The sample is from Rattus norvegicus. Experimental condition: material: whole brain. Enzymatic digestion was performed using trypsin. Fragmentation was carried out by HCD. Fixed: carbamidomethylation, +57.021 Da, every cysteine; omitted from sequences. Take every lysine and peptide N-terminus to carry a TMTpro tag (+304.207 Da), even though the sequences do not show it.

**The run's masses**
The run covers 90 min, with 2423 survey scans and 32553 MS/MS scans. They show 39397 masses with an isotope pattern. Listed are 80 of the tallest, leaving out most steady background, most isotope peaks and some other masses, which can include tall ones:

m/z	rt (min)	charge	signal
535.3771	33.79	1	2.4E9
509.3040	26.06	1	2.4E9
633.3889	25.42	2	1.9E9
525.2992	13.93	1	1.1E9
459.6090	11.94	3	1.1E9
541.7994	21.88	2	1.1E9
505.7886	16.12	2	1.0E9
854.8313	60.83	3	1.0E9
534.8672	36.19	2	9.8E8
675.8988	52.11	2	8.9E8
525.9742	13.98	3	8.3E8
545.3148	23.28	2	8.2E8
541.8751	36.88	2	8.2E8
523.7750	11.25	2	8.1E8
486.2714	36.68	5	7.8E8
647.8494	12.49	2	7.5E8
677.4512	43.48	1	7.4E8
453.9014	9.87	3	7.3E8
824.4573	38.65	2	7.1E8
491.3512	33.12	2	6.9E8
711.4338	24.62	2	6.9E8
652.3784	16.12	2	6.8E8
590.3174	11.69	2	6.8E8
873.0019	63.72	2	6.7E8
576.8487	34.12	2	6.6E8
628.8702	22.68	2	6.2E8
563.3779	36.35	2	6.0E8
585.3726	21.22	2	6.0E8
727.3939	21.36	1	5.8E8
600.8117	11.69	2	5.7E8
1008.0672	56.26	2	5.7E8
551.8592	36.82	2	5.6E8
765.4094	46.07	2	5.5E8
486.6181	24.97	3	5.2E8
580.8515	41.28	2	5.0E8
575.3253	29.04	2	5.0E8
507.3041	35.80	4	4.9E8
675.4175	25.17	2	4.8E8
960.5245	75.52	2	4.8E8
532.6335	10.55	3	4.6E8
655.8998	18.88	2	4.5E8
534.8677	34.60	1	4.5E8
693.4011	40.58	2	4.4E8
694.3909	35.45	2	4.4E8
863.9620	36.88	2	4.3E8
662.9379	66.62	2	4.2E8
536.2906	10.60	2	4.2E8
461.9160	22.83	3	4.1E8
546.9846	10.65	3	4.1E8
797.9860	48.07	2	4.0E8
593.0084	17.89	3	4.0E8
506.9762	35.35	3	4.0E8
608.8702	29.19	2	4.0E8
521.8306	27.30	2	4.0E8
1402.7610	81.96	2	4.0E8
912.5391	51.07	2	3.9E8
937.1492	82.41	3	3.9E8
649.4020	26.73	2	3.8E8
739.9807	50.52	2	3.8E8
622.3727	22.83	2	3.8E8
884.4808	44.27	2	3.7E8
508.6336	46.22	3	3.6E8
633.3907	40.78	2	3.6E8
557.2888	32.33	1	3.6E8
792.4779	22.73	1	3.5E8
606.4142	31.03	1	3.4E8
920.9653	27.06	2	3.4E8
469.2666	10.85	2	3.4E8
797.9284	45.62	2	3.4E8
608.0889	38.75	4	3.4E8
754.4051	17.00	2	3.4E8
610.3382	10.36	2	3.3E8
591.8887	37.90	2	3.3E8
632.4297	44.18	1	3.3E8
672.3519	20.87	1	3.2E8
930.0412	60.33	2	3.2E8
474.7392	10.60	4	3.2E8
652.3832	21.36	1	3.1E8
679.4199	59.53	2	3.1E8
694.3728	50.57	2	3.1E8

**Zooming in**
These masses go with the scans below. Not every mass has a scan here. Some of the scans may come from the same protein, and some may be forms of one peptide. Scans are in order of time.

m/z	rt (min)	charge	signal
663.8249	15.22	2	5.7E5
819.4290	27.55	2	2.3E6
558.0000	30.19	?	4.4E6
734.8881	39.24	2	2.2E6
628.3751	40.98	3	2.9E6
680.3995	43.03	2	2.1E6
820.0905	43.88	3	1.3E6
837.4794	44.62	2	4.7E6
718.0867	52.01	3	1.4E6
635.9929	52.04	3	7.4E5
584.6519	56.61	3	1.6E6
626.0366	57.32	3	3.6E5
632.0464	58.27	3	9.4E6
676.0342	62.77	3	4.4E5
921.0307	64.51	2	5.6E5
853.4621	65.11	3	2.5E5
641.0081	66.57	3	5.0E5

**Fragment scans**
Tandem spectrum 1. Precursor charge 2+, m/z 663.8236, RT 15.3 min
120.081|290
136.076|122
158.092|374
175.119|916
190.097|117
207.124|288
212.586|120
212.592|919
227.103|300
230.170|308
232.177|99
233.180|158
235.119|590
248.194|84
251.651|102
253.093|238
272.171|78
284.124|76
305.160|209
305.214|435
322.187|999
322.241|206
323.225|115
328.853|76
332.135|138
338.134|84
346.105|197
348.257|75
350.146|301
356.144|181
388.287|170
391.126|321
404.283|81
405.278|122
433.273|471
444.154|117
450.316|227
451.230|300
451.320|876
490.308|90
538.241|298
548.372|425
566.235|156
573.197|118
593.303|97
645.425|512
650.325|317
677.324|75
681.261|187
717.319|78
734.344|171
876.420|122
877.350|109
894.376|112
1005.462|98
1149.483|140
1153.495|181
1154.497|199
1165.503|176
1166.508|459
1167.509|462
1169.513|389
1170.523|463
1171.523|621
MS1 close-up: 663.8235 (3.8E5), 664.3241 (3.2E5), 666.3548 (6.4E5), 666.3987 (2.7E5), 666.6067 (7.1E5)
Candidate sequences:
* QCGPEEFR - very high
Marked peaks: 322.187 [y2], 175.119 [y1], 433.273 [b1], 305.214 [intact tag], 158.092 [y1-NH3], 650.325 [b3], 451.230 [y3], 120.081 [immonium F], 305.160 [y2-NH3], 356.144 [int PEE], 734.344 [y6], 405.278 [a1], 876.420 [b5], 444.154 [int CGPE], 894.376 [y7], 877.350 [y7-NH3], 1005.462 [b6], 593.303 [b2], 338.134 [int PEE-H2O], 717.319 [y6-NH3], 284.124 [int GPE], 677.324 [y5]

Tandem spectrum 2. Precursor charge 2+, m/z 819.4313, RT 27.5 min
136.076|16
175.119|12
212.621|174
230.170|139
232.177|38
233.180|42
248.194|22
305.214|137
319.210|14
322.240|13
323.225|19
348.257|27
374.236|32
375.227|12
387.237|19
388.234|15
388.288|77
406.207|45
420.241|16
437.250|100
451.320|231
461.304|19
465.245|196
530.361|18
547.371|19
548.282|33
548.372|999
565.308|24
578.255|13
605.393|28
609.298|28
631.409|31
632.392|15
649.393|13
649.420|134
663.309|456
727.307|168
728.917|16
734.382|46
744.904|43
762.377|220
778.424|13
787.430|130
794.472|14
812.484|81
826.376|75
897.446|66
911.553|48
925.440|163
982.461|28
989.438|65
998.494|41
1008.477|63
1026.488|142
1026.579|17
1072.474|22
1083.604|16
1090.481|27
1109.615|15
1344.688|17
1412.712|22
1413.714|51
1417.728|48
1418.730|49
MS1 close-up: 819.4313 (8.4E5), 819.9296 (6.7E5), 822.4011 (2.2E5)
Candidate sequences:
* CM[Oxidation]DVYTPK - very high
Marked peaks: 548.372 [y2], 663.309 [b3-CH4SO], 451.320 [y1], 762.377 [b4-CH4SO], 465.245 [b1], 727.307 [b3], 925.440 [b5-CH4SO], 1026.488 [b6-CH4SO], 305.214 [intact tag], 649.420 [y3], 787.430 [prec-CH4SO(2+)], 437.250 [a1], 812.484 [y4], 826.376 [b4], 989.438 [b5], 911.553 [y5], 548.282 [b2-CH4SO], 631.409 [y3-H2O], 1090.481 [b6], 1072.474 [b6-H2O], 530.361 [y2-H2O], 1026.579 [y6], 136.076 [immonium Y], 632.392 [y3-NH3], 1109.615 [y7-CH4SO], 794.472 [y4-H2O]

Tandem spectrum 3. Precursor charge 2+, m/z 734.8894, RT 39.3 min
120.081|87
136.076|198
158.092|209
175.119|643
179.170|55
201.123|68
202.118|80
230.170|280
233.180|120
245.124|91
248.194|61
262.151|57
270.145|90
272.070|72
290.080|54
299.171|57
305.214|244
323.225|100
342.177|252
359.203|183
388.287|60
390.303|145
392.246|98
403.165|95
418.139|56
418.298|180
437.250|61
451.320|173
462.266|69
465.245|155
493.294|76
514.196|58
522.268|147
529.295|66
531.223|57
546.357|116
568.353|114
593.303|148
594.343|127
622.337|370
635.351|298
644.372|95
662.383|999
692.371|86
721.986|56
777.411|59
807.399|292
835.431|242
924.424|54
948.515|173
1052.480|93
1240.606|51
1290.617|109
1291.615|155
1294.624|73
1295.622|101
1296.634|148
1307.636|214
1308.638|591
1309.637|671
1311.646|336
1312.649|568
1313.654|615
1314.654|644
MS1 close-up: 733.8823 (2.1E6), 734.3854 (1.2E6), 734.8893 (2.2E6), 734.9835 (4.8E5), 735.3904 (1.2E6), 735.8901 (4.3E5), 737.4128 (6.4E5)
Candidate sequences:
* CQVDLSSLSR - very high
Marked peaks: 662.383 [y6], 175.119 [y1], 807.399 [b4], 305.214 [intact tag], 158.092 [y1-NH3], 465.245 [b1], 593.303 [b2], 644.372 [y6-H2O], 245.124 [y2-NH3], 692.371 [b3], 462.266 [y4], 437.250 [a1], 777.411 [y7], 262.151 [y2]

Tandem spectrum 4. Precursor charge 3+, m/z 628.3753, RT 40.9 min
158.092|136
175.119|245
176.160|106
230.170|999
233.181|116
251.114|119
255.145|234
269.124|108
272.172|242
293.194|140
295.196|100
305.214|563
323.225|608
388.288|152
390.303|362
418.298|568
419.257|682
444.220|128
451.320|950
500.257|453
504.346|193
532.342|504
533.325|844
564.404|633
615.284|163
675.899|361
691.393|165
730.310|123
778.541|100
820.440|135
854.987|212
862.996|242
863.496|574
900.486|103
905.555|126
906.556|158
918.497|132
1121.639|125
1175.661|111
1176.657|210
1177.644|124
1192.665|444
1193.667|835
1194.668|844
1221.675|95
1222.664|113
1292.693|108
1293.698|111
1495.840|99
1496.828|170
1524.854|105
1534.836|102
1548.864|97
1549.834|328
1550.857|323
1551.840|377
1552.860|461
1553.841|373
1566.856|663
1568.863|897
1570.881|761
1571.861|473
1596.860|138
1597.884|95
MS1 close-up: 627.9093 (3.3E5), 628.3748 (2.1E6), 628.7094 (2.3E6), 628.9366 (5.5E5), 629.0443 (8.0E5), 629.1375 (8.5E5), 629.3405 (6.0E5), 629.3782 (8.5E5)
Candidate sequences:
* IDGTERETILK - very high
Marked peaks: 451.320 [y1], 533.325 [b2], 564.404 [y2], 418.298 [b1], 305.214 [intact tag], 532.342 [y6(2+)], 390.303 [a1], 675.899 [y9(2+)], 691.393 [b4], 820.440 [b5], 444.220 [int GTER], 778.541 [y4]

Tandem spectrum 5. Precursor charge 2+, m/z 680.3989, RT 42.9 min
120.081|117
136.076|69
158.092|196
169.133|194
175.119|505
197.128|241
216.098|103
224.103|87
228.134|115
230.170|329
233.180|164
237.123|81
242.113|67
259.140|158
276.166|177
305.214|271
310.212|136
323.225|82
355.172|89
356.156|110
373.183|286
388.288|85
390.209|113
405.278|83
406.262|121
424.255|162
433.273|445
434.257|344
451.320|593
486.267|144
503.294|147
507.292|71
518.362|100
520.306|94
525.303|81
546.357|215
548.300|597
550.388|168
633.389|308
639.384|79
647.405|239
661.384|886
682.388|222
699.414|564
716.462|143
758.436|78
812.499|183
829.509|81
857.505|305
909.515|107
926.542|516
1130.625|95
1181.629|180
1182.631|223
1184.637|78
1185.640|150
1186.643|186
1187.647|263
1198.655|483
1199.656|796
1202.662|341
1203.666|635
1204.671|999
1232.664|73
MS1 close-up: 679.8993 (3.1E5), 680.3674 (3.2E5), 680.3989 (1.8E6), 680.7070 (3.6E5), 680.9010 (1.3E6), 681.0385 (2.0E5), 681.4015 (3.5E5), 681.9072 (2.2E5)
Candidate sequences:
* ENLPVLNTR - very high
Marked peaks: 661.384 [b3], 548.300 [b2], 699.414 [y6], 926.542 [y8], 175.119 [y1], 434.257 [b1], 633.389 [a3], 857.505 [b5], 373.183 [y3-NH3], 305.214 [intact tag], 682.388 [y6-NH3], 158.092 [y1-NH3], 812.499 [y7], 276.166 [y2], 424.255 [int NLPV], 259.140 [y2-NH3], 503.294 [y4], 486.267 [y4-NH3], 310.212 [int LPV], 406.262 [a1], 390.209 [y3], 909.515 [y8-NH3], 520.306 [a2], 829.509 [a5], 525.303 [int PVLNT], 758.436 [b4]

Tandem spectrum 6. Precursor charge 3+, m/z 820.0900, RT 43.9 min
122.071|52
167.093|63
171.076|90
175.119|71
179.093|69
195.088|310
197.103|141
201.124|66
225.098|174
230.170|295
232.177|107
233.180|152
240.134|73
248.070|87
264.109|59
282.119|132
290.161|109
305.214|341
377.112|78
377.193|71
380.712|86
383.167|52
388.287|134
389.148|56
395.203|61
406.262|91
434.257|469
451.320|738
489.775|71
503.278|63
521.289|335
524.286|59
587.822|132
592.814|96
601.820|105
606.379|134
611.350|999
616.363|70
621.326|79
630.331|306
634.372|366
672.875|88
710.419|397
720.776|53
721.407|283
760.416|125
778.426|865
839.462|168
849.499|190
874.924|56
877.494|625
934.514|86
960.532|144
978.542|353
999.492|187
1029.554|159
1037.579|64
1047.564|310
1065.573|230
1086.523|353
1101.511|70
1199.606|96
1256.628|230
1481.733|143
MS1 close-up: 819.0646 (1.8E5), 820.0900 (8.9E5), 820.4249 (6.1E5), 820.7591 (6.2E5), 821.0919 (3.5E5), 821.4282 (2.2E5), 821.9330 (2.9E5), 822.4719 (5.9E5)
Candidate sequences:
* ESLSGVTSHGLSCEVCK - very high
Marked peaks: 611.350 [y2], 778.426 [b5], 451.320 [y1], 877.494 [b6], 434.257 [b1], 710.419 [y3], 634.372 [b3], 1086.523 [y6], 978.542 [b7], 305.214 [intact tag], 521.289 [b2], 1047.564 [b8-H2O], 195.088 [int HG], 630.331 [b10(2+)], 721.407 [b4], 1065.573 [b8], 1256.628 [y8], 849.499 [a6], 999.492 [y5], 225.098 [int SH], 839.462 [y4], 960.532 [b7-H2O], 197.103 [int SH-CO], 606.379 [a3], 282.119 [int SHG], 760.416 [b5-H2O], 601.820 [b9(2+)], 592.814 [b9-H2O(2+)], 1199.606 [y7], 406.262 [a1], 248.070 [int SC], 621.326 [b10-H2O(2+)], 377.112 [int SCE], 616.363 [b3-H2O], 201.124 [int SL], 1037.579 [a8], 503.278 [b2-H2O], 167.093 [int HG-CO], 395.203 [int SHGL], 264.109 [int SHG-H2O], 874.924 [b14(2+)], 389.148 [int CEV], 383.167 [int TSHG]

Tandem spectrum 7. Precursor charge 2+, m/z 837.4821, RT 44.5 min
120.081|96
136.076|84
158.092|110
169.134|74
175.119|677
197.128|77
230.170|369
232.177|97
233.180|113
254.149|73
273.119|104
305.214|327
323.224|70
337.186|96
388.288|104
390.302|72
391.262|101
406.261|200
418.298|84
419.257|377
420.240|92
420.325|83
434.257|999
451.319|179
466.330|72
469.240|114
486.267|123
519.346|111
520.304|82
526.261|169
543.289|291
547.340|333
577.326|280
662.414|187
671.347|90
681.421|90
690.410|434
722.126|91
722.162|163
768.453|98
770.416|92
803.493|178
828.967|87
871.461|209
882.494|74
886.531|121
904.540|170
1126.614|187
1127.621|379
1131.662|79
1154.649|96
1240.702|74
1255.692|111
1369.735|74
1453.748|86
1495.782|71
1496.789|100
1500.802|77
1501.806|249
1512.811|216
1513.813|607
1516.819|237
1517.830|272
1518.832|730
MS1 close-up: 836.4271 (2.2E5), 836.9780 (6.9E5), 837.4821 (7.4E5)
Candidate sequences:
* NTGLITVQGPVDR - very high
Marked peaks: 175.119 [y1], 690.410 [b4], 419.257 [b1], 305.214 [intact tag], 543.289 [y5], 577.326 [b3], 871.461 [y8], 662.414 [a4], 803.493 [b5], 904.540 [b6], 526.261 [y5-NH3], 486.267 [y4], 886.531 [b6-H2O], 469.240 [y4-NH3], 1255.692 [y12], 158.092 [y1-NH3], 273.119 [y2-NH3], 391.262 [a1], 1154.649 [y11], 770.416 [y7], 671.347 [y6], 828.967 [prec-NH3(2+)], 520.304 [b2], 1131.662 [b8], 254.149 [int GPV]

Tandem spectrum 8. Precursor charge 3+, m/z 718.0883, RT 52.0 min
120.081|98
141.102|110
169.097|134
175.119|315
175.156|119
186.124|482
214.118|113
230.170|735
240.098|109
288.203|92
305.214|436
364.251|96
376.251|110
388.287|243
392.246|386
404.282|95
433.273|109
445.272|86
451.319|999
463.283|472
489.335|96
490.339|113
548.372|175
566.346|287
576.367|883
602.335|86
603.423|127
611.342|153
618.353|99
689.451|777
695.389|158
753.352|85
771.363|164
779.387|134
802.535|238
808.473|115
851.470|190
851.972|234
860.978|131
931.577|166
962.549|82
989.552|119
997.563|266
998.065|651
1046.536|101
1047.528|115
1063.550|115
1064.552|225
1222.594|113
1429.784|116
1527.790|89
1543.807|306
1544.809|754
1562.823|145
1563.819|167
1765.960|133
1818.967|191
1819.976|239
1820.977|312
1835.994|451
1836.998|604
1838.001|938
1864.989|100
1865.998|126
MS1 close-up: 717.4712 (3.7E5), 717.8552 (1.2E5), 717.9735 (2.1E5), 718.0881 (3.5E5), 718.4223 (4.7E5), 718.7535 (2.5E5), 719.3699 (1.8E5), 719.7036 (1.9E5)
Candidate sequences:
* SALIIEQRELEDK - very high
Marked peaks: 451.319 [y1], 576.367 [b3], 689.451 [b4], 463.283 [b2], 305.214 [intact tag], 392.246 [b1], 566.346 [y2], 802.535 [b5], 851.972 [b12(2+)+i], 851.470 [b12(2+)], 548.372 [a3], 931.577 [b6], 695.389 [y3], 611.342 [y7(2+)], 808.473 [y4], 364.251 [a1], 445.272 [b2-H2O], 602.335 [y7-H2O(2+)]

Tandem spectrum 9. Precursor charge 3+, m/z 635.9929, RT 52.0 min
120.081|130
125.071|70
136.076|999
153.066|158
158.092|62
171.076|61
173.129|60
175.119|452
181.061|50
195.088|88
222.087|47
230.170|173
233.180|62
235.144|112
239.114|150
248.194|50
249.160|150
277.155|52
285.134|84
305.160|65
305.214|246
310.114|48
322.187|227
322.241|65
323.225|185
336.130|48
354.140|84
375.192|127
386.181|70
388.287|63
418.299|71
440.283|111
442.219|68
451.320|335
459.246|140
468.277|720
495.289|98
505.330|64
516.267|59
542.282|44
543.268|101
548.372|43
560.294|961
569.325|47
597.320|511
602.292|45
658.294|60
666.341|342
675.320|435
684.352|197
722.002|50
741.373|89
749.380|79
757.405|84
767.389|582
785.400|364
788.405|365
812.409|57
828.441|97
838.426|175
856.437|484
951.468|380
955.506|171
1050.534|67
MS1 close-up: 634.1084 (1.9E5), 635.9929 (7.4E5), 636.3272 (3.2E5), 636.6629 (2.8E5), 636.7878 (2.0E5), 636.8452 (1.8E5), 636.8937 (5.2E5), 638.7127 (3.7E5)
Candidate sequences:
* YESTAVYLDTHFR - very high
Marked peaks: 136.076 [immonium Y], 560.294 [y4], 468.277 [b1], 767.389 [b4-H2O], 597.320 [b2], 856.437 [b5], 175.119 [y1], 675.320 [y5], 951.468 [y7], 788.405 [y6], 785.400 [b4], 666.341 [b3-H2O], 305.214 [intact tag], 322.187 [y2], 684.352 [b3], 838.426 [b5-H2O], 955.506 [b6], 239.114 [int TH], 249.160 [int YL-CO], 459.246 [y3], 120.081 [immonium F], 440.283 [a1], 543.268 [y4-NH3], 828.441 [a5], 285.134 [int HF], 757.405 [a4], 354.140 [int DTH], 386.181 [int THF], 442.219 [y3-NH3], 1050.534 [y8], 305.160 [y2-NH3], 158.092 [y1-NH3], 658.294 [y5-NH3], 277.155 [int YL], 336.130 [int DTH-H2O], 569.325 [a2], 542.282 [y4-H2O]

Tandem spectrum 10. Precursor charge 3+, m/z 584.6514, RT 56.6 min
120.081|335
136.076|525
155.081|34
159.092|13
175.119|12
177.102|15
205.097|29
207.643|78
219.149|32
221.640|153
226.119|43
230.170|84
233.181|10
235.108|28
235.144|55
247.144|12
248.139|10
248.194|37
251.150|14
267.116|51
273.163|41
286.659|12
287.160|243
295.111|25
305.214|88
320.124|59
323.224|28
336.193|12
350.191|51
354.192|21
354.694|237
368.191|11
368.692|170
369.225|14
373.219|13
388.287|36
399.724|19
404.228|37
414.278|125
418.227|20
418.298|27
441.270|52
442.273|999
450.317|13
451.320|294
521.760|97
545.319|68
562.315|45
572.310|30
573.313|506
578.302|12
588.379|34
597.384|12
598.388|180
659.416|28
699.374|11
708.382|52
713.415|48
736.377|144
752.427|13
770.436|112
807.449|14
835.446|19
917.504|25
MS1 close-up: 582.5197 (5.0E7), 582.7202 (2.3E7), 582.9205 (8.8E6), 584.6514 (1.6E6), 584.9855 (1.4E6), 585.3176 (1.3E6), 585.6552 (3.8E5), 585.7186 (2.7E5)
Candidate sequences:
* HMYVFGDFK - very high
Marked peaks: 442.273 [b1], 136.076 [immonium Y], 573.313 [b2], 120.081 [immonium F], 451.320 [y1], 287.160 [b2(2+)], 598.388 [y2], 368.692 [b3(2+)], 221.640 [b1(2+)], 736.377 [b3], 414.278 [a1], 770.436 [y4], 305.214 [intact tag], 545.319 [a2], 320.124 [int FGD], 708.382 [a3], 267.116 [int MY-CO], 713.415 [y3], 219.149 [int VF-CO], 205.097 [int FG], 295.111 [int MY], 917.504 [y5], 418.227 [b4(2+)], 835.446 [b4], 177.102 [int FG-CO], 807.449 [a4], 752.427 [y4-H2O], 247.144 [int VF]

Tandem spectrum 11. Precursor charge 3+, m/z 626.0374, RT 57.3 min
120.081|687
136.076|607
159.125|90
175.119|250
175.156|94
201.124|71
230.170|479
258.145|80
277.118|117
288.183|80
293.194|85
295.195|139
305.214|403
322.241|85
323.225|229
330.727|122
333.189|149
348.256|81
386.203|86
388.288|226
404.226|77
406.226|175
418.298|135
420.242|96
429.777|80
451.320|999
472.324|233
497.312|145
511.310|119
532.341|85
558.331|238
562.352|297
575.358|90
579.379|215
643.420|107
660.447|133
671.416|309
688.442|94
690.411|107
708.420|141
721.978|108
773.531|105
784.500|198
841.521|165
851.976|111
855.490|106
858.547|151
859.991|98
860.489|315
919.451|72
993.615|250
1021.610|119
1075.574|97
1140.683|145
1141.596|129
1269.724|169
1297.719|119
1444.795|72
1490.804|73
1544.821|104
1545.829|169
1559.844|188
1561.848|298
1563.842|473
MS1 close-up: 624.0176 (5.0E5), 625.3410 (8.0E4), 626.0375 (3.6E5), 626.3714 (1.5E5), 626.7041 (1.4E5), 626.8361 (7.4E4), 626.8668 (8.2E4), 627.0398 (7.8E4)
Candidate sequences:
* RNIIGYFEQK - very high
Marked peaks: 451.320 [y1], 120.081 [immonium F], 136.076 [immonium Y], 305.214 [intact tag], 671.416 [b3-NH3], 562.352 [y2-NH3], 993.615 [a6], 558.331 [b2-NH3], 579.379 [y2], 784.500 [b4-NH3], 1269.724 [a8], 841.521 [b5-NH3], 858.547 [b5], 708.420 [y3], 660.447 [a3], 1297.719 [b8], 511.310 [b6(2+)], 1021.610 [b6], 277.118 [int FE], 690.411 [y3-H2O], 855.490 [y4], 1075.574 [y6], 688.442 [b3], 575.358 [b2], 288.183 [b2(2+)], 429.777 [b5(2+)]

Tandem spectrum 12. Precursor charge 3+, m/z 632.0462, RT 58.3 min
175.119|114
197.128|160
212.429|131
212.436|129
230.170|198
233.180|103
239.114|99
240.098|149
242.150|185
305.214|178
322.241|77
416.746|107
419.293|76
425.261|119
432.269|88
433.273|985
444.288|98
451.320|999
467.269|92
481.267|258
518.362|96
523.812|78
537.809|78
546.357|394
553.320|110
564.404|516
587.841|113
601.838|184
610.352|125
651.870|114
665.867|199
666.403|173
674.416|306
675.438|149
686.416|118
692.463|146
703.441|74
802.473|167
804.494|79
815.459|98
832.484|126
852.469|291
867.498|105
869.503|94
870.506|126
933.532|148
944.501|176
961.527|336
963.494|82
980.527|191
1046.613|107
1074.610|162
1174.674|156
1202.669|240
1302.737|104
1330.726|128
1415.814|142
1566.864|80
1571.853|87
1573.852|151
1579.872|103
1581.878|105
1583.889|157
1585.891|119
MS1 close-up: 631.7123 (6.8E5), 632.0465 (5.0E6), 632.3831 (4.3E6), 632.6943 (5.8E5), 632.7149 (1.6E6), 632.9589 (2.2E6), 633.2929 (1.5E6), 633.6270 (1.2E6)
Candidate sequences:
* RLEEELQQLK - very high
Marked peaks: 451.320 [y1], 564.404 [y2], 961.527 [b5], 481.267 [b5(2+)], 1202.669 [b7], 665.867 [b8(2+)], 242.150 [int LQ], 601.838 [b7(2+)], 305.214 [intact tag], 944.501 [b5-NH3], 1074.610 [b6], 1174.674 [y7-NH3], 933.532 [a5], 692.463 [y3], 1415.814 [y9-H2O], 1330.726 [b8], 832.484 [b4], 686.416 [b3-NH3], 651.870 [y8-H2O(2+)], 587.841 [y7-NH3(2+)], 1046.613 [a6], 416.746 [b4(2+)], 1302.737 [a8], 815.459 [b4-NH3], 804.494 [a4], 537.809 [b6(2+)], 703.441 [b3]

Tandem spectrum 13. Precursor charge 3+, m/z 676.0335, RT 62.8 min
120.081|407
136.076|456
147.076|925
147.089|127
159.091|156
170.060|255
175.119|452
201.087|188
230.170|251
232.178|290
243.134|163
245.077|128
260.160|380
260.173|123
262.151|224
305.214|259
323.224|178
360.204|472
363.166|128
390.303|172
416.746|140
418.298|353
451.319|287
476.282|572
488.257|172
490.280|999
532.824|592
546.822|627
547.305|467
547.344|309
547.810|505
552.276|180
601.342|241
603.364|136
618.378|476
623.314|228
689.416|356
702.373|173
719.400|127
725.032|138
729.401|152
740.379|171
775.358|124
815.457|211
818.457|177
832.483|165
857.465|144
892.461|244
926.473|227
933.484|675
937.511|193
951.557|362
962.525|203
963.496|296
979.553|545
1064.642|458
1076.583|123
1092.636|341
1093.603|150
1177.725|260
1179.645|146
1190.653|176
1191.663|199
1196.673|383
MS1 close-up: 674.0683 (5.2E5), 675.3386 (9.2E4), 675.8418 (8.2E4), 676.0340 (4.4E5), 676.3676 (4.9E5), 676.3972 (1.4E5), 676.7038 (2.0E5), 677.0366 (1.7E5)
Candidate sequences:
* LEAAEDIAYQLSRSR - very high
Marked peaks: 933.484 [b6], 547.810 [y9(2+)+i], 618.378 [b3], 547.305 [y9(2+)], 136.076 [immonium Y], 175.119 [y1], 689.416 [b4], 418.298 [b1], 547.344 [b2], 963.496 [y8-NH3], 305.214 [intact tag], 892.461 [y7-NH3], 601.342 [y5-NH3], 262.151 [y2], 818.457 [b5], 390.303 [a1], 488.257 [y4-NH3], 740.379 [y13(2+)], 729.401 [y6-NH3], 1093.603 [y9], 363.166 [int AYQ], 1076.583 [y9-NH3]

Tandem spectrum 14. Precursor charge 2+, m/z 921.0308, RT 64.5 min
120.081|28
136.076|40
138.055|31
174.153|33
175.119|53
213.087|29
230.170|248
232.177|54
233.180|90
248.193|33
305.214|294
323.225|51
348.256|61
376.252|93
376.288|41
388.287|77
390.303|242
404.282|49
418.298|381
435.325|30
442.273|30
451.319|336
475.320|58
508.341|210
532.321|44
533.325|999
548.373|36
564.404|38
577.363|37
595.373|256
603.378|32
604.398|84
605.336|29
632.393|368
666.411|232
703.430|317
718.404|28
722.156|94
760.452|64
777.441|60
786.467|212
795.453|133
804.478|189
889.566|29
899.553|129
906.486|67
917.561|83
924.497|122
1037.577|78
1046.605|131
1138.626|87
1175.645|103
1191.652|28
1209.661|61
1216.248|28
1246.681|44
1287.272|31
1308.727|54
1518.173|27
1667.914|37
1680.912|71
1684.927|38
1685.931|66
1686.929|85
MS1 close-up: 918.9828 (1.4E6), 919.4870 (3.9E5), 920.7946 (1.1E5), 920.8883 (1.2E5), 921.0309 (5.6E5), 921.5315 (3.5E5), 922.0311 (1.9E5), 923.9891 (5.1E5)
Candidate sequences:
* LDVATLEEASGK - very high
Marked peaks: 533.325 [b2], 418.298 [b1], 632.393 [b3], 451.319 [y1], 703.430 [b4], 305.214 [intact tag], 595.373 [y3], 390.303 [a1], 666.411 [y4], 786.467 [b5-H2O], 508.341 [y2], 804.478 [b5], 795.453 [y5], 1046.605 [b7], 899.553 [b6-H2O], 924.497 [y6], 1175.645 [b8], 1138.626 [y8], 604.398 [a3], 917.561 [b6], 1037.577 [y7], 906.486 [y6-H2O], 1209.661 [y9], 777.441 [y5-H2O], 1308.727 [y10], 1246.681 [b9], 577.363 [y3-H2O], 605.336 [y9(2+)], 889.566 [a6], 1191.652 [y9-H2O]

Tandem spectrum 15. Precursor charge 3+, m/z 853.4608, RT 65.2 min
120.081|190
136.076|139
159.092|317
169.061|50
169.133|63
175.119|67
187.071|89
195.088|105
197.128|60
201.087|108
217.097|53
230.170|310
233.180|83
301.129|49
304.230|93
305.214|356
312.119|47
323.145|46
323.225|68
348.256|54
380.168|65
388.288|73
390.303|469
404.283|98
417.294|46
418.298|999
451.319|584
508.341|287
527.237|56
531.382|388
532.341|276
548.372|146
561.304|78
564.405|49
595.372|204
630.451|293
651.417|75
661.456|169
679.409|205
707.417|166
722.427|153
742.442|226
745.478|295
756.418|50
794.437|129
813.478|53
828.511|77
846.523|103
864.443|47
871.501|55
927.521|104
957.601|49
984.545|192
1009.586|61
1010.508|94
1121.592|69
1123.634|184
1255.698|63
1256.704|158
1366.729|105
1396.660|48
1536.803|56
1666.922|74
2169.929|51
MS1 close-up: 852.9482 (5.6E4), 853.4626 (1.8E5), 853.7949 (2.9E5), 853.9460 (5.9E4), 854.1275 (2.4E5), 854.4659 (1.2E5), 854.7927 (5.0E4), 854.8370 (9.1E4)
Candidate sequences:
* IIVDTYGGWGAHGGGAFSGK - very high
Marked peaks: 418.298 [b1], 451.319 [y1], 390.303 [a1], 531.382 [b2], 305.214 [intact tag], 159.092 [immonium W], 745.478 [b4], 630.451 [b3], 508.341 [y2], 742.442 [y4], 595.372 [y3], 984.545 [y8], 120.081 [immonium F], 1123.634 [b8], 136.076 [immonium Y], 195.088 [int HG], 1366.729 [b10], 927.521 [y7], 846.523 [b5], 561.304 [y9(2+)], 828.511 [b5-H2O], 1121.592 [y9], 1009.586 [b6], 813.478 [y5], 301.129 [int GGW], 864.443 [b15-H2O(2+)], 323.145 [int GAHG]

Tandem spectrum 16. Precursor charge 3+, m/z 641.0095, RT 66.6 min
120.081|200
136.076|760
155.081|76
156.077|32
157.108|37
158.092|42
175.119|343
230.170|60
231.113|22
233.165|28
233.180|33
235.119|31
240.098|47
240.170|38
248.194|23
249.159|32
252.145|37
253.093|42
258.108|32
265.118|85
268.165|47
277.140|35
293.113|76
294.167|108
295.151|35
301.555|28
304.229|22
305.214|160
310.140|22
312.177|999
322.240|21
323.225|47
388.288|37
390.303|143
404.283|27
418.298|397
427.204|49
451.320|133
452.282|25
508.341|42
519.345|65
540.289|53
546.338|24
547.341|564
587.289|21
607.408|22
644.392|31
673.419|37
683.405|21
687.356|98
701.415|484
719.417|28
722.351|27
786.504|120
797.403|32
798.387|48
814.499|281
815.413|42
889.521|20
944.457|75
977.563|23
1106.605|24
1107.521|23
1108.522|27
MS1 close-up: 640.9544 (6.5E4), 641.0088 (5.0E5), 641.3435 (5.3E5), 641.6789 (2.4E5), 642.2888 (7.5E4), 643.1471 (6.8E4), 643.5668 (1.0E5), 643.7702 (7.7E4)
Candidate sequences:
* IEPGLYEQFIDHR - very high
Marked peaks: 312.177 [y2], 136.076 [immonium Y], 547.341 [b2], 701.415 [b4], 418.298 [b1], 175.119 [y1], 814.499 [b5], 120.081 [immonium F], 305.214 [intact tag], 390.303 [a1], 786.504 [a5], 294.167 [y2-H2O], 687.356 [y5], 265.118 [int YE-CO], 293.113 [int YE], 155.081 [int PG], 944.457 [y7], 519.345 [a2], 540.289 [y4], 427.204 [y3], 798.387 [y6-NH3], 240.098 [int EQ-H2O], 268.165 [int PGL], 815.413 [y6], 253.093 [int DH], 158.092 [y1-NH3], 673.419 [a4], 157.108 [y1-H2O], 295.151 [y2-NH3], 258.108 [int EQ], 797.403 [y6-H2O], 644.392 [b3], 1108.522 [y8+i], 1106.605 [b7], 977.563 [b6], 1107.521 [y8], 683.405 [b4-H2O]

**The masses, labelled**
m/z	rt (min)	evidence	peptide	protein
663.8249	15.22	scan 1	QCGPEEFR	a variant or close relative of Lrp1
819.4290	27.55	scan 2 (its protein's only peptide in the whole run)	CM[Oxidation]DVYTPK	Csnk2b (rests on one peptide)
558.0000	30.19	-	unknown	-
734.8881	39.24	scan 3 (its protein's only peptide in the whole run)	CQVDLSSLSR	Mctp1 (rests on one peptide)
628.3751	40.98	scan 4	IDGTERETILK	Lrp1
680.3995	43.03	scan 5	ENLPVLNTR	Dgkh
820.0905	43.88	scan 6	ESLSGVTSHGLSCEVCK	Dgkh
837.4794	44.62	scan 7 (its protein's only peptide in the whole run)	NTGLITVQGPVDR	Pcdh1 (rests on one peptide)
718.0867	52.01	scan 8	SALIIEQRELEDK	Shroom2
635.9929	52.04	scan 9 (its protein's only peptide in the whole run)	YESTAVYLDTHFR	Znfx1 (rests on one peptide)
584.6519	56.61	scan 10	HMYVFGDFK	Erp44
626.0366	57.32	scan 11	RNIIGYFEQK	Erp44
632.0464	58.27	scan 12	RLEEELQQLK	Ckap4
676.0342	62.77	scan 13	LEAAEDIAYQLSRSR	Phb1
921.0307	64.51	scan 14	LDVATLEEASGK	Epha7
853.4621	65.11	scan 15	IIVDTYGGWGAHGGGAFSGK	Mat2a (or a close relative)
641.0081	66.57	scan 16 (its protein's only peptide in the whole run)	IEPGLYEQFIDHR	Akap7 (rests on one peptide)

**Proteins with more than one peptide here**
- Scans 1 and 4: 2 peptides of Prolow-density lipoprotein receptor-related protein 1 (Lrp1, G3V928) or of its close relatives.
- Scans 5 and 6: 2 peptides of Diacylglycerol kinase (Dgkh, D3ZSZ6). These scans cover residues 385-401 and 895-903 of its 1404 residues.
- Scans 10 and 11: 2 peptides of Endoplasmic reticulum resident protein 44 (Erp44, A6KJF6). These scans cover residues 161-170 and 328-336 of its 406 residues.